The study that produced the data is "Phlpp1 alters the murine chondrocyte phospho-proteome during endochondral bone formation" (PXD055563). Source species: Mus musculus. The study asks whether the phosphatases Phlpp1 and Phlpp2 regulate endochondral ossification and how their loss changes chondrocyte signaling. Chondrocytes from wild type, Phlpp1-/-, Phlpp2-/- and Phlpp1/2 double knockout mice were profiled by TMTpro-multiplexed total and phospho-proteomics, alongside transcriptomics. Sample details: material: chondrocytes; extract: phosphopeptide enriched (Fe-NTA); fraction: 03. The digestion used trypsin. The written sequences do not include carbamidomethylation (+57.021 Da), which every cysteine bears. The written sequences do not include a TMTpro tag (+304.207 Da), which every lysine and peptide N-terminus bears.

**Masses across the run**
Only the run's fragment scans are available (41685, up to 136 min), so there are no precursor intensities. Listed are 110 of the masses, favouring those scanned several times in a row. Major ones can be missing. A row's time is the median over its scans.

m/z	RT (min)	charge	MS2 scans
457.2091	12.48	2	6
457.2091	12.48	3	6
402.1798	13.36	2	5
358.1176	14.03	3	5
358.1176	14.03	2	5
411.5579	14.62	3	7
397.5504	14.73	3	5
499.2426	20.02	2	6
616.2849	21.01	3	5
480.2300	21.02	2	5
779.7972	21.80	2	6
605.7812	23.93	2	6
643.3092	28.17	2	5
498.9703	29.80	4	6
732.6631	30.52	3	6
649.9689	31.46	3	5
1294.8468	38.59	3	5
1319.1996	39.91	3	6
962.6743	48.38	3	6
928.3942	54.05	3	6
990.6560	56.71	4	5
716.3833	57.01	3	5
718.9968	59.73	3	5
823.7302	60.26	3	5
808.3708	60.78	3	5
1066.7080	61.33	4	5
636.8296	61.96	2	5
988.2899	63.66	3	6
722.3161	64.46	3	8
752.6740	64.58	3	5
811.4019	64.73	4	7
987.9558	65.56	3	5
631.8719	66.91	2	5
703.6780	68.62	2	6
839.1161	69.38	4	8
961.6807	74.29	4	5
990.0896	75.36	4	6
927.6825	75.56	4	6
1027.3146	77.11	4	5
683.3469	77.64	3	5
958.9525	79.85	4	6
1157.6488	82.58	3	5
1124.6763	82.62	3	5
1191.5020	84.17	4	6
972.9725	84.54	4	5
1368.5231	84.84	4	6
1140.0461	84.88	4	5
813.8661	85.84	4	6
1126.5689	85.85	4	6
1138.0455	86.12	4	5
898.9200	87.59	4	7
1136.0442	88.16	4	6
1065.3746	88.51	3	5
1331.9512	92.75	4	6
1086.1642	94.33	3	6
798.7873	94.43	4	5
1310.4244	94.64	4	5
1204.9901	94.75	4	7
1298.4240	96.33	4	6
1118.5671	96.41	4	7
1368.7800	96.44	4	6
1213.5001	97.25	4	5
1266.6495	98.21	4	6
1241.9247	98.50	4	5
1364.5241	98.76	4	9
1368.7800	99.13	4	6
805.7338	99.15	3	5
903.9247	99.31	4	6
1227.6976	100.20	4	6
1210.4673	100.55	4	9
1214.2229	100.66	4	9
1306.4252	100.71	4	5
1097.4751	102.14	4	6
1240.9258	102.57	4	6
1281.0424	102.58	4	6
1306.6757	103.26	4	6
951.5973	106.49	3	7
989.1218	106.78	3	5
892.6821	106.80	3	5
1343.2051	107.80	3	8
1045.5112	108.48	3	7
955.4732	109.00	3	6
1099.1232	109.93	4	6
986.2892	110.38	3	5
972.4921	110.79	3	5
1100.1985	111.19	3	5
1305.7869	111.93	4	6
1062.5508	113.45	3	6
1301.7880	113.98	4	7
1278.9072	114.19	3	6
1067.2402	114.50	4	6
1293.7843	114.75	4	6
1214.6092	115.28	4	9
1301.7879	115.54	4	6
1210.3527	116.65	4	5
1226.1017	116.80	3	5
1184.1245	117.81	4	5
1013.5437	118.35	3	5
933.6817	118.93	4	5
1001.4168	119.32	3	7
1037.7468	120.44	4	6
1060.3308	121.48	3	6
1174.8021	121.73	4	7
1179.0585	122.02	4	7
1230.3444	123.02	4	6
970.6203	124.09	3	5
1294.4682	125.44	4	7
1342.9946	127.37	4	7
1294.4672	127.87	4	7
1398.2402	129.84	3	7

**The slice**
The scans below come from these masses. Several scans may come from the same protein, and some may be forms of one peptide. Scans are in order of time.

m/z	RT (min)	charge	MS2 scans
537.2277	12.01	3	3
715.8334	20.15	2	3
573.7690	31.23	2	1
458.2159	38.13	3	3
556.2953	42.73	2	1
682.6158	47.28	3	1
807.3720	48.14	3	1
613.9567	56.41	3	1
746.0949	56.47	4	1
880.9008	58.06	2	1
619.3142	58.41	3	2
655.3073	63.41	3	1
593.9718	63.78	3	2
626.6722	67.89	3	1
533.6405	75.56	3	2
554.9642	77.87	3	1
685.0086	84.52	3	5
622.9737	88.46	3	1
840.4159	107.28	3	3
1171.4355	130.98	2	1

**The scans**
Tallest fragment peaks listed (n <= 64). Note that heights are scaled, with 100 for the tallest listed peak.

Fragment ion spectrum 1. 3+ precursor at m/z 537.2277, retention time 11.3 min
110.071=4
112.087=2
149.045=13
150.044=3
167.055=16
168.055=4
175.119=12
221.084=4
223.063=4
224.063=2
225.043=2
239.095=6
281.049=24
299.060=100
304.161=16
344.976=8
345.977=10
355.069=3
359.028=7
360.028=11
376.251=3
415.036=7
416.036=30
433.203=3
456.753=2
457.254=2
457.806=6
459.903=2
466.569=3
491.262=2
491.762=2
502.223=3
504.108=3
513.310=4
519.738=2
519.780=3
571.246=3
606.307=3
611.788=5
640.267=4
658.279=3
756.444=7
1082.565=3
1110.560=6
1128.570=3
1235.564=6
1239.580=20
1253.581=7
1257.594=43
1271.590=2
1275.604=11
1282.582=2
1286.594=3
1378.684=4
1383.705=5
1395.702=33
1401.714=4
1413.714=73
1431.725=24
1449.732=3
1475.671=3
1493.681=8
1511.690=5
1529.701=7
Ion assignments:
y1: 175.119
y2: 304.161
y3: 433.203
b1: 376.251
b2: 513.310
b4: 756.444
y4-H3PO4: 502.223
b6-H3PO4++: 456.753
immonium H: 110.071
immonium R-NH3: 112.087
b6-H3PO4++ isotope: 457.254
ID: AHSRSS[Phospho]S[Phospho]EER
Confidence: low, 45%
Could also be: AHSRS[Phospho]SS[Phospho]EER [very low, 35%]; AHS[Phospho]RSSS[Phospho]EER [very low, 5%]

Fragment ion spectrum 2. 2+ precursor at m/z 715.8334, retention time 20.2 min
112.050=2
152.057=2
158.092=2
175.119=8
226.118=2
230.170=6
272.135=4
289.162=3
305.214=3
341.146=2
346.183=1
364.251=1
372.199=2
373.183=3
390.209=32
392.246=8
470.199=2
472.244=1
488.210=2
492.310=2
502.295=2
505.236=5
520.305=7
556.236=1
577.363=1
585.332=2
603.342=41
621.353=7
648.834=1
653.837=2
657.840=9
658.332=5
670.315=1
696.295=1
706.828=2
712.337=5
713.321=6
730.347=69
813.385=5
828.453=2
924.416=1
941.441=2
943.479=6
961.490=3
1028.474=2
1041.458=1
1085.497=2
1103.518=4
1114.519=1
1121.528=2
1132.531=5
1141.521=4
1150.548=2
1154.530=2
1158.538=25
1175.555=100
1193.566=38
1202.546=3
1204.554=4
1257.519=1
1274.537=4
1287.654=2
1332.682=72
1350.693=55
Ion assignments:
y1: 175.119
y2: 289.162
y3: 390.209
y4: 505.236
y6: 730.347
b1: 392.246
b2: 520.305
b6: 1041.458
y1-NH3: 158.092
y2-NH3: 272.135
y3-H2O: 372.199
y3-NH3: 373.183
y4-NH3: 488.210
y6-H2O: 712.337
y6-NH3: 713.321
y7-H3PO4: 813.385
y8-H3PO4: 941.441
b2-H2O: 502.295
b3-H3PO4: 603.342
b5-H3PO4: 828.453
b6-H3PO4: 943.479
a1: 364.251
a2: 492.310
p-H2O++: 706.828
int. PQD: 341.146
int. PQDTN: 556.236
cleaved tag: 305.214
ID: SQT[Phospho]PQDTNR
Confidence: high, 99%

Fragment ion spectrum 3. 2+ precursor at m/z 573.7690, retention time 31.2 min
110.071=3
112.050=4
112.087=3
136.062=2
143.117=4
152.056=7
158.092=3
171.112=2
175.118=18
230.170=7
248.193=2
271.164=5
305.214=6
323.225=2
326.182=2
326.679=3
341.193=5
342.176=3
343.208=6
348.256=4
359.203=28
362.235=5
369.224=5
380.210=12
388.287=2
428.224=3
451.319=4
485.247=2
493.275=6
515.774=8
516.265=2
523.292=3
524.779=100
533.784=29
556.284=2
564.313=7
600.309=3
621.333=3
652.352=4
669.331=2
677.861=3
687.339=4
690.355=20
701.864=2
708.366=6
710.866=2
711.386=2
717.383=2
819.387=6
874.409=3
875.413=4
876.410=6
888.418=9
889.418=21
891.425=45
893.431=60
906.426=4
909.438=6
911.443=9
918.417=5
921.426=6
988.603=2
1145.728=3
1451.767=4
Ion assignments:
y1: 175.118
y3: 359.203
b1: 362.235
b2: 493.275
b3: 564.313
b4: 621.333
y1-NH3: 158.092
y3-H2O: 341.193
y3-NH3: 342.176
y4-H3PO4: 428.224
y5-H3PO4: 485.247
y6-H3PO4: 556.284
b5-H3PO4: 690.355
p-H3PO4++: 524.779
immonium R-NH3: 112.087
cleaved tag: 305.214
ID: GMAGS[Phospho]PSR
Confidence: high, 98%

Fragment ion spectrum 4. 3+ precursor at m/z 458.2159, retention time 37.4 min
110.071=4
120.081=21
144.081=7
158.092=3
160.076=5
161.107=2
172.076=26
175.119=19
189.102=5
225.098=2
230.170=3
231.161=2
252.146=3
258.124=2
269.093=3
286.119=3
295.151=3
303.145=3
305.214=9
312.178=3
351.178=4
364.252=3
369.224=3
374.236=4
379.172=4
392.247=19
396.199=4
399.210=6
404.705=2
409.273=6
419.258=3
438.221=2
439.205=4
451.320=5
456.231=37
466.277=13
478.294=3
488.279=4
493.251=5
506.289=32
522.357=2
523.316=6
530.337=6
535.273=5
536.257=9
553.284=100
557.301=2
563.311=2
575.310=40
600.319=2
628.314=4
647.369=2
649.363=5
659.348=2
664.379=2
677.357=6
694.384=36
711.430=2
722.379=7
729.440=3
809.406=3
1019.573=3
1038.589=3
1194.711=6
Ion assignments:
y1: 175.119
y2: 312.178
y3: 399.210
y4: 456.231
y5: 553.284
b1: 392.247
b2: 506.289
y1-NH3: 158.092
y2-NH3: 295.151
y4-H2O: 438.221
y4-NH3: 439.205
y5-H2O: 535.273
y5-NH3: 536.257
b2-H2O: 488.279
b3-H3PO4: 575.310
b4-H3PO4: 722.379
a1: 364.252
a2: 478.294
int. SH: 225.098
int. PGSH: 379.172
immonium H: 110.071
immonium F: 120.081
cleaved tag: 305.214
ID: SNS[Phospho]FPGSHR
Confidence: high, 99%

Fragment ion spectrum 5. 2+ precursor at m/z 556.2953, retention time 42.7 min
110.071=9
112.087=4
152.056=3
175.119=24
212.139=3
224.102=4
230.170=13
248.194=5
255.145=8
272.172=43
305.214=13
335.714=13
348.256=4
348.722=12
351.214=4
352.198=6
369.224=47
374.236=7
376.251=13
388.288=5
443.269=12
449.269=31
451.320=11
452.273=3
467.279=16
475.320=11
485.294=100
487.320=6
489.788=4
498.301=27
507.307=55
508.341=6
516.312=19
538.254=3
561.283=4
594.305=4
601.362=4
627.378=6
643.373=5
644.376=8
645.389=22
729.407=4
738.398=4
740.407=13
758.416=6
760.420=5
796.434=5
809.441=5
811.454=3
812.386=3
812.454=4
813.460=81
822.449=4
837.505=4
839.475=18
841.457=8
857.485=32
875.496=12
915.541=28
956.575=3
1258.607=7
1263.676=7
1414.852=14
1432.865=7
Ion assignments:
y1: 175.119
y2: 272.172
y3: 369.224
b1: 376.251
b2: 475.320
y2-NH3: 255.145
y3-H2O: 351.214
y3-NH3: 352.198
b4-H3PO4: 645.389
a1: 348.256
p-H3PO4++: 507.307
immonium R-NH3: 112.087
cleaved tag: 305.214
ID: AVTS[Phospho]PPR
Confidence: fairly high, 95%

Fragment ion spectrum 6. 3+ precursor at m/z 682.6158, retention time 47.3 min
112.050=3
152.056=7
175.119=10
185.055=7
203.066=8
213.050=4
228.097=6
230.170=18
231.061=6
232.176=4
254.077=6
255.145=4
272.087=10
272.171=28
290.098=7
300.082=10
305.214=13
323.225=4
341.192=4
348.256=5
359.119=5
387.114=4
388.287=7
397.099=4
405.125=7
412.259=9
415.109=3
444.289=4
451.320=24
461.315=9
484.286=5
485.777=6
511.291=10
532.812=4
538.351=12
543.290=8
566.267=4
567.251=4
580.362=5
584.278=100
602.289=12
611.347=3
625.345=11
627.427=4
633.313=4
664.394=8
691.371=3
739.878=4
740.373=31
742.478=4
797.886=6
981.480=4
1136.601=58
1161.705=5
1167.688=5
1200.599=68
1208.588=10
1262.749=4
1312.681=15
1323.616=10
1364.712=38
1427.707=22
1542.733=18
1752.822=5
Ion assignments:
b1: 461.315
b5++: 412.259
b6++: 485.777
b7++: 543.290
b8: 1200.599
y2-H2O: 203.066
y3-H3PO4: 290.098
y4-H3PO4: 405.125
b8-CH4SO: 1136.601
b10-CH4SO: 1364.712
a3: 627.427
cleaved tag: 305.214
ID: RPPPAM[Oxidation]DDLDDDS[Phospho]DS
Confidence: low, 60%
Could also be: RPPPAM[Oxidation]DDLDDDSDS[Phospho] [very low, 35%]

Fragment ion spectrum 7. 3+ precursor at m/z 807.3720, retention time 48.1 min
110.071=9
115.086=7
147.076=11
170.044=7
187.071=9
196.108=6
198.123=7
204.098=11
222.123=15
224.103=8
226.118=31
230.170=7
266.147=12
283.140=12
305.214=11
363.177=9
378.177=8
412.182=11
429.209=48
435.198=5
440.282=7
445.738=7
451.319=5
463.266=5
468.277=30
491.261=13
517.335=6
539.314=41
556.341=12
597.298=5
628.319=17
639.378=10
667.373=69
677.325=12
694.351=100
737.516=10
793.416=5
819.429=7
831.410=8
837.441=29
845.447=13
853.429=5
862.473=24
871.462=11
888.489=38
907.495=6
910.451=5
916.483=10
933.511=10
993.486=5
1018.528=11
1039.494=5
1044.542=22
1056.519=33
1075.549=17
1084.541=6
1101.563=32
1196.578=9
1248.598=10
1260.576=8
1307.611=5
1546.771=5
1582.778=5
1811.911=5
Ion assignments:
y1: 147.076
y2: 204.098
y4: 429.209
y6: 597.298
y7: 694.351
y8: 831.410
y10: 1056.519
y12: 1260.576
b1: 468.277
b2: 539.314
b3: 667.373
y2-NH3: 187.071
y4-NH3: 412.182
y7-NH3: 677.325
y10-NH3: 1039.494
y12-CH4SO: 1196.578
b5-H3PO4: 837.441
a1: 440.282
a3: 639.378
int. PQ-CO: 198.123
int. PQ: 226.118
int. PPA: 266.147
int. PQG: 283.140
int. PQH: 363.177
int. PPAPQ: 491.261
int. PQHPPA: 628.319
immonium H: 110.071
cleaved tag: 305.214
ID: YAQTS[Phospho]PQGM[Oxidation]PQHPPAPQGQ
Confidence: fairly high, 90%
Could also be: YAQT[Phospho]SPQGM[Oxidation]PQHPPAPQGQ [very low, 10%]

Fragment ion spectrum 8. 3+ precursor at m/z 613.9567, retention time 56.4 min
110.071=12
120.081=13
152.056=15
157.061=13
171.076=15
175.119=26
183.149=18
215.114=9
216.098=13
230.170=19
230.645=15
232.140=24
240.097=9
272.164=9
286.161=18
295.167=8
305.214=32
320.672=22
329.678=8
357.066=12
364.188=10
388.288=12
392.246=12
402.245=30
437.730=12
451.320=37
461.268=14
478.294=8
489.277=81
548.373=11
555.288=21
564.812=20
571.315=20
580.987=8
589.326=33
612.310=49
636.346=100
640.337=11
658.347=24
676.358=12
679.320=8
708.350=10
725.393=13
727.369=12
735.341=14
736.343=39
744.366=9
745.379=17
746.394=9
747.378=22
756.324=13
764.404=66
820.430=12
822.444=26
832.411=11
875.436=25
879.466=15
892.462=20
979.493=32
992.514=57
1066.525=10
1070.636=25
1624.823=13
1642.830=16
Ion assignments:
y1: 175.119
y2: 232.140
y4: 402.245
y5: 489.277
y6: 636.346
y7: 764.404
y8: 892.462
y9: 979.493
y10: 1066.525
b1: 392.246
y2-NH3: 215.114
y7-H2O: 746.394
y7-NH3: 747.378
y8-NH3: 875.436
y8-H2O++: 437.730
b2-H3PO4: 461.268
b3-H3PO4: 589.326
b4-H3PO4: 676.358
b4-H2O: 756.324
int. QS: 216.098
immonium F: 120.081
cleaved tag: 305.214
ID: SS[Phospho]QSSSQQFSGIGR
Confidence: fairly high, 95%

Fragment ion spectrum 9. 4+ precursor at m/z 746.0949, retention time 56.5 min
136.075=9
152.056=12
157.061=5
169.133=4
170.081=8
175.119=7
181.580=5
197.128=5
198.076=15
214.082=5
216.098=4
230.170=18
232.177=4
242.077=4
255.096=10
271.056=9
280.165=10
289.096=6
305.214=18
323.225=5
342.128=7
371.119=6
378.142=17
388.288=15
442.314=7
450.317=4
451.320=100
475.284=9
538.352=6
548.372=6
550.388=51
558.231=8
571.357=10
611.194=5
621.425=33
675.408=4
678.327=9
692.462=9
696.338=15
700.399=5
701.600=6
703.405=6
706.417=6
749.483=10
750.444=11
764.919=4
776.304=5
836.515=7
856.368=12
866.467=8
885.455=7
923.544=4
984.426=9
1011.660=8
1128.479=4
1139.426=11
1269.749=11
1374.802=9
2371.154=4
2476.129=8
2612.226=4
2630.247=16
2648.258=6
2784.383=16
Ion assignments:
b4: 703.405
b5: 866.467
a4: 675.408
immonium Y: 136.075
cleaved tag: 305.214
ID: QQAAYY[Phospho]AQTSPQGM[Oxidation]PQHPPAPQGQ
Confidence: low, 55%

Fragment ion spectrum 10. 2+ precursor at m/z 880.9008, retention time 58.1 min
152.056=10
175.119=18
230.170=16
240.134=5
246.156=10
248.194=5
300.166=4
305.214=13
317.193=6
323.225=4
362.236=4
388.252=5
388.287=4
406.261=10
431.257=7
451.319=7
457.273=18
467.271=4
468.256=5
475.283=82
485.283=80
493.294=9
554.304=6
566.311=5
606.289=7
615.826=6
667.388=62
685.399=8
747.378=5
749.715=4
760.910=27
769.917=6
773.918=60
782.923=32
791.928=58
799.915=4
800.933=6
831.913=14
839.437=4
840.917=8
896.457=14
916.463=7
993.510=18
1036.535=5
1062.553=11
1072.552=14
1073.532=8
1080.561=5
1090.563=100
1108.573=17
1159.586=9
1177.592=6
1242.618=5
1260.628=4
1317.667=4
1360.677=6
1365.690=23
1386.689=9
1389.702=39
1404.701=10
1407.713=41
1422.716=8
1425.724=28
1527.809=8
Ion assignments:
y1: 175.119
y2: 246.156
y3: 317.193
y5: 485.283
b1: 406.261
y3-NH3: 300.166
y5-NH3: 468.256
y6-H3PO4: 554.304
y7-H3PO4: 667.388
y9-H3PO4: 839.437
y10-H3PO4: 896.457
y11-H3PO4: 993.510
y12-H3PO4: 1090.563
b2-H3PO4: 475.283
p-H3PO4++: 831.913
int. PAA: 240.134
cleaved tag: 305.214
ID: TS[Phospho]PPGGDLS[Phospho]PAAAR
Confidence: fairly high, 95%
Could also be: T[Phospho]SPPGGDLS[Phospho]PAAAR [very low, 5%]

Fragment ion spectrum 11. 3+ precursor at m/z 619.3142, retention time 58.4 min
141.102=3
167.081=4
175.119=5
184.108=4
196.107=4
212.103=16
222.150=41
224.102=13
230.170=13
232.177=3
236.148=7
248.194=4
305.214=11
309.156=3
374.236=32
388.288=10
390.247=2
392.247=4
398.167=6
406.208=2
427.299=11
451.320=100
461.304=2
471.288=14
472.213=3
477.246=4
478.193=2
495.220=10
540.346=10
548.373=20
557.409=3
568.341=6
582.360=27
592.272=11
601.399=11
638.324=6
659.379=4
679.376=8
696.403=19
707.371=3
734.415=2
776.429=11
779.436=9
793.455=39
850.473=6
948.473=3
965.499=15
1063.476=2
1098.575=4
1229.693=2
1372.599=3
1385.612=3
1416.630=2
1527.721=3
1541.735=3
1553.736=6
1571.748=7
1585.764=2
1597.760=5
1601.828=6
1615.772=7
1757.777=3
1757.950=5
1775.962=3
Ion assignments:
y1: 451.320
y2: 582.360
y3: 696.403
y4: 793.455
b1: 472.213
b7: 1063.476
y3-NH3: 679.376
y4-NH3: 776.429
b2-H3PO4: 471.288
b3-H3PO4: 568.341
b5-H3PO4: 779.436
b6-H3PO4: 850.473
b7-H3PO4: 965.499
a3: 638.324
int. PN-CO: 184.108
int. PN: 212.103
int. PPN: 309.156
int. PNAD: 398.167
int. PPPN: 406.208
int. PPPNA: 477.246
int. PPNAD: 495.220
int. PPPNAD: 592.272
cleaved tag: 305.214
ID: S[Phospho]PPPNADPNMK
Confidence: high, 99%

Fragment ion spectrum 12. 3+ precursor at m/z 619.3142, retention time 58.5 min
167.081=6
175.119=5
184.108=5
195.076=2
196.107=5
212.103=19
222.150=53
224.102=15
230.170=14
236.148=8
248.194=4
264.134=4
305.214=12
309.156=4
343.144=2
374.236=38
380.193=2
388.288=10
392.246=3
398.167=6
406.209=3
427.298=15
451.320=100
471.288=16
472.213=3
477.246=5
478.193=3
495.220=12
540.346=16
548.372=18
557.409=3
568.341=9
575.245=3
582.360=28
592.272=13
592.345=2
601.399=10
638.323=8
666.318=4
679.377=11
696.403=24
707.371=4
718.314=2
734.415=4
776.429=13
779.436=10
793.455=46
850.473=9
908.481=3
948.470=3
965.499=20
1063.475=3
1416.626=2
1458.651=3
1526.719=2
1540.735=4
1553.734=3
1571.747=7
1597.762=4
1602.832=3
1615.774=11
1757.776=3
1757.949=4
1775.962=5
The same precursor as scan 11 and at about the same time. Recurring here: that scan's b1, b7, y1, y2, y3 and y4.
Ion assignments:
y1: 451.320
y2: 582.360
y3: 696.403
y4: 793.455
y5: 908.481
b1: 472.213
b3: 666.318
b7: 1063.475
y3-NH3: 679.377
y4-NH3: 776.429
b2-H3PO4: 471.288
b3-H3PO4: 568.341
b5-H3PO4: 779.436
b6-H3PO4: 850.473
b7-H3PO4: 965.499
a3: 638.323
int. PN-CO: 184.108
int. PN: 212.103
int. PPN: 309.156
int. PNM: 343.144
int. PPNA: 380.193
int. PNAD: 398.167
int. PPPN: 406.209
int. PPPNA: 477.246
int. PPNAD: 495.220
int. PPPNAD: 592.272
cleaved tag: 305.214
ID: S[Phospho]PPPNADPNMK
Confidence: high, 99%

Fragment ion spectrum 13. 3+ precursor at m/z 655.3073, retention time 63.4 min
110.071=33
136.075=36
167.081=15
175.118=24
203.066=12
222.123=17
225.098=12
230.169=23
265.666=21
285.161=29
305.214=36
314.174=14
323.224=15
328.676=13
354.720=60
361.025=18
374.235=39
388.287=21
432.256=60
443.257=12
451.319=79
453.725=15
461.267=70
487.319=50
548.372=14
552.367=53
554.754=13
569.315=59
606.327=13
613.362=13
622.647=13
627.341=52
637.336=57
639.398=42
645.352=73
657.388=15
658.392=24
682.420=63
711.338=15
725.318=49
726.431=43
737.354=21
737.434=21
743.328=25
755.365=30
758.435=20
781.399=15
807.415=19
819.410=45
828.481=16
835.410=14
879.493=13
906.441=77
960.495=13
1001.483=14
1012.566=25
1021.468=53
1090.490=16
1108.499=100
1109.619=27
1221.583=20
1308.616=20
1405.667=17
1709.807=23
Ion assignments:
y1: 175.118
y4: 432.256
y5: 569.315
y5++: 285.161
y6++: 328.676
y7: 819.410
y8: 906.441
y8++: 453.725
y9: 1021.468
y10: 1108.499
y10++: 554.754
y11: 1221.583
y12: 1308.616
y13: 1405.667
b4: 743.328
y10-H2O: 1090.490
b2-H3PO4: 461.267
b4-H3PO4: 645.352
b4-H2O: 725.318
b5-H3PO4: 758.435
b7-H3PO4: 960.495
p-H3PO4+++: 622.647
int. SD: 203.066
int. SH: 225.098
immonium H: 110.071
immonium Y: 136.075
cleaved tag: 305.214
ID: S[Phospho]SPSLSDSYSHLSGR
Confidence: medium, 65%
Could also be: SS[Phospho]PSLSDSYSHLSGR [very low, 35%]

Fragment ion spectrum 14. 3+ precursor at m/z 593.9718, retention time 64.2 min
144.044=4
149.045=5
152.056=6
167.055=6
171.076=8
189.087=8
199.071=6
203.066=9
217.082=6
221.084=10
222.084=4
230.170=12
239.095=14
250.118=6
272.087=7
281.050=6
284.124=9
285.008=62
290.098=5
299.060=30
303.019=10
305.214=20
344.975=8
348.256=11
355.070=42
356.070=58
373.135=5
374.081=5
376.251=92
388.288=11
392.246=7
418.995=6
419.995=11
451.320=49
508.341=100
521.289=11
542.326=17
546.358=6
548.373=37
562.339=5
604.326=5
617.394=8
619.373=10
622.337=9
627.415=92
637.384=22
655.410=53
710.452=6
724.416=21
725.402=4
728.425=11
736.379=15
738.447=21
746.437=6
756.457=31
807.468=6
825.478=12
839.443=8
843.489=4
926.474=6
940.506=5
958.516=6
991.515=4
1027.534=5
Ion assignments:
y1: 451.320
y2: 508.341
y3: 637.384
y4: 724.416
y5: 839.443
y6: 926.474
b1: 376.251
y3-H2O: 619.373
b3-H3PO4: 542.326
b4-H3PO4: 655.410
b5-H3PO4: 756.457
b6-H3PO4: 843.489
b7-H3PO4: 958.516
a1: 348.256
int. SDS-H2O: 272.087
int. SDS: 290.098
cleaved tag: 305.214
ID: APS[Phospho]LTSDSEGK
Confidence: high, 98%

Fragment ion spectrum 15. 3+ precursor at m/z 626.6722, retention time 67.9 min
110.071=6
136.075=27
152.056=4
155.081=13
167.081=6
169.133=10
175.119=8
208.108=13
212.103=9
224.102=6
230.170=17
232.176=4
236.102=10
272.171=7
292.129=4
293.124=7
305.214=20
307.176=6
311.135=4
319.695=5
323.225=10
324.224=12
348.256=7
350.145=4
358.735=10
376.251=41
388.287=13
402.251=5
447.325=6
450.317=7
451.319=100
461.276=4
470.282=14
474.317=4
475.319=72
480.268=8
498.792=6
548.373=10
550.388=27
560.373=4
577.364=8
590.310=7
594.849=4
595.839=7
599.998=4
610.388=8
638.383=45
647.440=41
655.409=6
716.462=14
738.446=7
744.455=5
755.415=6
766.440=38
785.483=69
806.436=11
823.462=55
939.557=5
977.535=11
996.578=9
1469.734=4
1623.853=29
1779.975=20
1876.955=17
Ion assignments:
y1: 451.319
y2: 550.388
y3: 647.440
y3++: 324.224
b1: 376.251
b2: 475.319
b3: 638.383
b4: 766.440
b5: 823.462
b7: 977.535
y4-H3PO4: 716.462
y4-H3PO4++: 358.735
y5-H3PO4++: 402.251
b5-NH3: 806.436
a1: 348.256
a2: 447.325
a3: 610.388
a4: 738.446
int. GP: 155.081
int. GPG: 212.103
int. YQ: 292.129
immonium Y: 136.075
cleaved tag: 305.214
ID: AVYQGPGSS[Phospho]PVK
Confidence: high, 99%

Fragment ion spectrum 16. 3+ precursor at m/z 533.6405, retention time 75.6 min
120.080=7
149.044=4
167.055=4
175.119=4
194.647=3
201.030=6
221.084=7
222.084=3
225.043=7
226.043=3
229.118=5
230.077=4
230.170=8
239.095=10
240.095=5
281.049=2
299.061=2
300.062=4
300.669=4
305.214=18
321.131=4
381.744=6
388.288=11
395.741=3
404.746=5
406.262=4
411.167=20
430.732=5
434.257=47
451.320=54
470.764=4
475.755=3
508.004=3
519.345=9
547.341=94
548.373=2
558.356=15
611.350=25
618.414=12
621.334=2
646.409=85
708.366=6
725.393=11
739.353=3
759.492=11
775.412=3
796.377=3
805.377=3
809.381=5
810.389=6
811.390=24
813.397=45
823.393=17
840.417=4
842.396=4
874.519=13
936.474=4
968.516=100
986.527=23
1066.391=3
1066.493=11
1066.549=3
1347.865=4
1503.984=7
Ion assignments:
y1: 451.320
y2: 611.350
y3: 725.393
y4: 840.417
b1: 434.257
b2: 547.341
b3: 646.409
b4: 759.492
b5: 874.519
y3-NH3: 708.366
y4-NH3: 823.393
y5-NH3: 936.474
a1: 406.262
a2: 519.345
a3: 618.414
int. LD: 229.118
int. DN: 230.077
cleaved tag: 305.214
ID: ELVLDNCK
Confidence: high, 99%

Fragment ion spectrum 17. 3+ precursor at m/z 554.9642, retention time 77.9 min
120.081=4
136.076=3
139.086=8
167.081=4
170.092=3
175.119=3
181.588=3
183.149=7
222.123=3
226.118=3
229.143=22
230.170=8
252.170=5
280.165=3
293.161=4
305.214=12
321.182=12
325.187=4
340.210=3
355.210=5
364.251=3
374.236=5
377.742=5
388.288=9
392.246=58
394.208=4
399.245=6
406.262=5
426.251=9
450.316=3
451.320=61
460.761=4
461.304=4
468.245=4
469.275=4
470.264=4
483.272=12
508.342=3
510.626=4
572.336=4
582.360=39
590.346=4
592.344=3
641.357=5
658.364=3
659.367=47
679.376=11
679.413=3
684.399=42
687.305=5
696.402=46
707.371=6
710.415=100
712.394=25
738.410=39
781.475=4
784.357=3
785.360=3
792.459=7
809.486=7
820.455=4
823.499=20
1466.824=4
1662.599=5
Ion assignments:
y1: 451.320
y2: 582.360
y3: 696.402
y4: 809.486
b1: 392.246
b3: 590.346
y3-NH3: 679.376
y4-NH3: 792.459
b3-H2O: 572.336
b4-H3PO4: 659.367
a1: 364.251
a2: 461.304
int. PLN: 325.187
cleaved tag: 305.214
ID: SPTS[Phospho]PLNMK
Confidence: high, 98%

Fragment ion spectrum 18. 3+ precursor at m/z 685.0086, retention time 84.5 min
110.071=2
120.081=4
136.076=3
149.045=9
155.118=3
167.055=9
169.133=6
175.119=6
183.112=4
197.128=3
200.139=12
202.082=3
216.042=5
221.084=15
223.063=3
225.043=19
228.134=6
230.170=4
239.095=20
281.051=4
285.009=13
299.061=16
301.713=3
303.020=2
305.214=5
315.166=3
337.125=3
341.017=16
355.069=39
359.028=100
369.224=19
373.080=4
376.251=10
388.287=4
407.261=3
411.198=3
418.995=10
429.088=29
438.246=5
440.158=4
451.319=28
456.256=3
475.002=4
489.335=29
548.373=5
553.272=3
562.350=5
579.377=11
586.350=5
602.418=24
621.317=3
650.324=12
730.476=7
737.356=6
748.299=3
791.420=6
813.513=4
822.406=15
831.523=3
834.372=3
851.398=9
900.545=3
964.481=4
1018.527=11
Ion assignments:
y1: 175.119
y3: 369.224
y6: 748.299
b1: 376.251
b2: 489.335
b3: 602.418
b4: 730.476
b5: 831.523
y4-H3PO4: 438.246
y5-H3PO4: 553.272
y6-H3PO4: 650.324
y7-H3PO4: 737.356
y8-H3PO4: 851.398
y9-H3PO4: 964.481
b5-H2O: 813.513
int. LNS: 315.166
cleaved tag: 305.214
ID: ALIQTCLNSPDS[Phospho]PPR
Confidence: high, 98%

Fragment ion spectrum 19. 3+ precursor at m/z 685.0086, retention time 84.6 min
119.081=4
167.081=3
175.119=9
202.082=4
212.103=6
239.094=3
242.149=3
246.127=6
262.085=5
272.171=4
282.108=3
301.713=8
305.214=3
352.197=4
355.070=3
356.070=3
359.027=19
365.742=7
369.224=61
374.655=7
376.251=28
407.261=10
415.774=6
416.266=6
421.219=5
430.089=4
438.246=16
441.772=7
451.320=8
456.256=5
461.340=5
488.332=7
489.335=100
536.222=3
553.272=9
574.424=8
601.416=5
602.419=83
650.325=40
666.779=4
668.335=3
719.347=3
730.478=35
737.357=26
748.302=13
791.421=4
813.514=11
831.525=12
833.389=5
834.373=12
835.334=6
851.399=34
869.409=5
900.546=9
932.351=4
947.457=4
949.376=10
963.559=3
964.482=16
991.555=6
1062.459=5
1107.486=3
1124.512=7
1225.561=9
The same precursor as scan 18 and at about the same time. Recurring here: scan 18's b1, b2, b3, b4, b5, y1, y3 and y6.
Ion assignments:
y1: 175.119
y2: 272.171
y3: 369.224
y4: 536.222
y6: 748.302
y6++: 374.655
y7: 835.334
y8: 949.376
y9: 1062.459
b1: 376.251
b2: 489.335
b3: 602.419
b4: 730.478
b5: 831.525
b6: 991.555
y3-NH3: 352.197
y4-H3PO4: 438.246
y5-H3PO4: 553.272
y6-H3PO4: 650.325
y7-H3PO4: 737.357
y8-H3PO4: 851.399
y8-NH3: 932.351
y9-H3PO4: 964.482
y10-H3PO4: 1124.512
y11-H3PO4: 1225.561
b5-H2O: 813.514
a2: 461.340
a3: 574.424
a6: 963.559
int. NS: 202.082
int. IQ: 242.149
int. TC: 262.085
cleaved tag: 305.214
ID: ALIQTCLNSPDS[Phospho]PPR
Confidence: high, 99%

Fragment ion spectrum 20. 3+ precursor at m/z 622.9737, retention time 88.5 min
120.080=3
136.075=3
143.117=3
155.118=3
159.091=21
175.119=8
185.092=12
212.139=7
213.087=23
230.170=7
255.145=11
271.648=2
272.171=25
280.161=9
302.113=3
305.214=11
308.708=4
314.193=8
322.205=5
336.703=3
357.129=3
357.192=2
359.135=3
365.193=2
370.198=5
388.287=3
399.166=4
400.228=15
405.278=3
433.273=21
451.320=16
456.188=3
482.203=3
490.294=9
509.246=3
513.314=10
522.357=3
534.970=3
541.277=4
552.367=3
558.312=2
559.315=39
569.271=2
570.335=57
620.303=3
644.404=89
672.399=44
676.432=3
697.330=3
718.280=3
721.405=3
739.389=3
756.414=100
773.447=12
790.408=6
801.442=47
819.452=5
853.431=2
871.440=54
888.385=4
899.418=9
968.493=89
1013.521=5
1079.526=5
Ion assignments:
y1: 175.119
y2: 272.171
y3: 400.228
y4: 513.314
y5: 570.335
y6: 756.414
y7: 871.440
y8: 968.493
b1: 433.273
b2: 490.294
b5: 899.418
y2-NH3: 255.145
y6-NH3: 739.389
y6-NH3++: 370.198
y7-H2O: 853.431
y9-H2O: 1079.526
b3-H3PO4: 559.315
b4-H3PO4: 672.399
b5-H3PO4: 801.442
b7-H3PO4: 1013.521
a1: 405.278
int. PD-CO: 185.092
int. PD: 213.087
int. DW: 302.113
int. WGL: 357.192
int. DWG: 359.135
int. PDW: 399.166
int. PDWG: 456.188
int. PDWGL: 569.271
int. PDWGLQ: 697.330
immonium W: 159.091
cleaved tag: 305.214
ID: QGS[Phospho]LEPDWGLQPR
Confidence: high, 99%

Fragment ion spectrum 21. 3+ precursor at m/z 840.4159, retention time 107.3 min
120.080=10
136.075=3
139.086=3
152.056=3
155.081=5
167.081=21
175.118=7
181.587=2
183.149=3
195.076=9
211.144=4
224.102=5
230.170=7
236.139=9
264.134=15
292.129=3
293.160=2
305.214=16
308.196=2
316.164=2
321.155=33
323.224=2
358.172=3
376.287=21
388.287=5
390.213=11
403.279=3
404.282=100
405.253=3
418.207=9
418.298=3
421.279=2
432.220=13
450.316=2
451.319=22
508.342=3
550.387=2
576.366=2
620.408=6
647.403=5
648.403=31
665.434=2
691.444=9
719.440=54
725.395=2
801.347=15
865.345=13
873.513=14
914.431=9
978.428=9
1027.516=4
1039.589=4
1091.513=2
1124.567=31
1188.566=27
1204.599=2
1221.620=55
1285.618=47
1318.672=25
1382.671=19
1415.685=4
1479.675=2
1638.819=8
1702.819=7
Ion assignments:
y1: 175.118
y3: 432.220
y7: 865.345
y8: 978.428
y9: 1091.513
y10: 1188.566
y11: 1285.618
y12: 1382.671
b1: 404.282
b3: 648.403
b4: 719.440
b6: 873.513
y7-CH4SO: 801.347
y8-CH4SO: 914.431
y9-CH4SO: 1027.516
y10-CH4SO: 1124.567
y11-CH4SO: 1221.620
y12-CH4SO: 1318.672
y16-H3PO4: 1702.819
b8-H3PO4: 1039.589
a1: 376.287
a3: 620.408
a4: 691.444
int. PG: 155.081
int. PL-CO: 183.149
int. PL: 211.144
int. PPL: 308.196
int. PFA: 316.164
int. PPLL: 421.279
immonium F: 120.080
cleaved tag: 305.214
ID: VPFAPGPS[Phospho]PPPLLGNM[Oxidation]DQER
Confidence: high, 99%

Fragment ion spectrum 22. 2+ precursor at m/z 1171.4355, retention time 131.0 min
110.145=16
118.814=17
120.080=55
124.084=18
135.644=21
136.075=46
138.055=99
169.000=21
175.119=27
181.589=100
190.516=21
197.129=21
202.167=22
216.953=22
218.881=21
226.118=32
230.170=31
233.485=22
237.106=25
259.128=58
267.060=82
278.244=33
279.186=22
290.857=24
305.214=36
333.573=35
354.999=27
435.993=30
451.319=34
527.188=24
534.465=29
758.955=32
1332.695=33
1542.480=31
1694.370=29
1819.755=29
Ion assignments: -
ID: unidentified

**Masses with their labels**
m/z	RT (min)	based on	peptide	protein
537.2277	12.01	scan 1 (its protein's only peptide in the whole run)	AHSRSS[Phospho]S[Phospho]EER (site uncertain)	Nsrp1 (rests on one peptide)
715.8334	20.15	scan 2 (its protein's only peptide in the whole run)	SQT[Phospho]PQDTNR	Bnip3 (rests on one peptide)
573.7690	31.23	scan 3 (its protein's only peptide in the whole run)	GMAGS[Phospho]PSR	Cbx2 (rests on one peptide)
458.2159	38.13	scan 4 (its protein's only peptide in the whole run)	SNS[Phospho]FPGSHR	Arhgef5 (rests on one peptide)
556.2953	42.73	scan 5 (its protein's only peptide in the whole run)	AVTS[Phospho]PPR	Ttn (rests on one peptide)
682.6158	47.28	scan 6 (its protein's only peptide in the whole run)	RPPPAM[Oxidation]DDLDDDS[Phospho]DS (site uncertain)	Ptges3l (rests on one peptide)
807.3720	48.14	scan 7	YAQTS[Phospho]PQGM[Oxidation]PQHPPAPQGQ (site uncertain)	Fubp1
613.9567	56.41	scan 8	SS[Phospho]QSSSQQFSGIGR	Ddx17
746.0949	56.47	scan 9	QQAAYY[Phospho]AQTSPQGM[Oxidation]PQHPPAPQGQ (uncertain)	Fubp1, if the peptide is right
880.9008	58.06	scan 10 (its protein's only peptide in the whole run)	TS[Phospho]PPGGDLS[Phospho]PAAAR (site uncertain)	Foxc2 (rests on one peptide)
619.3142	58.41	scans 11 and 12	S[Phospho]PPPNADPNMK	Fubp1
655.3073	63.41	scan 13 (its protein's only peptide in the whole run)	S[Phospho]SPSLSDSYSHLSGR (site uncertain)	Gigyf1 (rests on one peptide)
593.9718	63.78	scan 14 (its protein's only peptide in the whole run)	APS[Phospho]LTSDSEGK	Sec16a (rests on one peptide)
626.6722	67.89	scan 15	AVYQGPGSS[Phospho]PVK	Comt
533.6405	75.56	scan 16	ELVLDNCK	Anp32b (or a close relative)
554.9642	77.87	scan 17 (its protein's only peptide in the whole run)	SPTS[Phospho]PLNMK	Smarca1 (rests on one peptide)
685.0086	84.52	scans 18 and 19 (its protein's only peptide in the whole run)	ALIQTCLNSPDS[Phospho]PPR	Srf (rests on one peptide)
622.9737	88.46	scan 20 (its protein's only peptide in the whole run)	QGS[Phospho]LEPDWGLQPR	Transmembrane protein C16orf54 homolog (Q8C708) (rests on one peptide)
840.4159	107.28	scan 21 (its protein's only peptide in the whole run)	VPFAPGPS[Phospho]PPPLLGNM[Oxidation]DQER	Gigyf1 (rests on one peptide)
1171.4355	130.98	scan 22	no label	-

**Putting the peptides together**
- Scans 7, 11 and 12: 2 peptides of Far upstream element-binding protein 1 (Fubp1, A0A0G2JGW9). These scans cover residues 411-421 and 625-643 of its 643 residues. Scan 9 may belong here too.
- Scans 13 and 21: 2 peptides of GRB10-interacting GYF protein 1 (Gigyf1, Q99MR1). These scans cover residues 533-552 and 863-877 of its 1044 residues.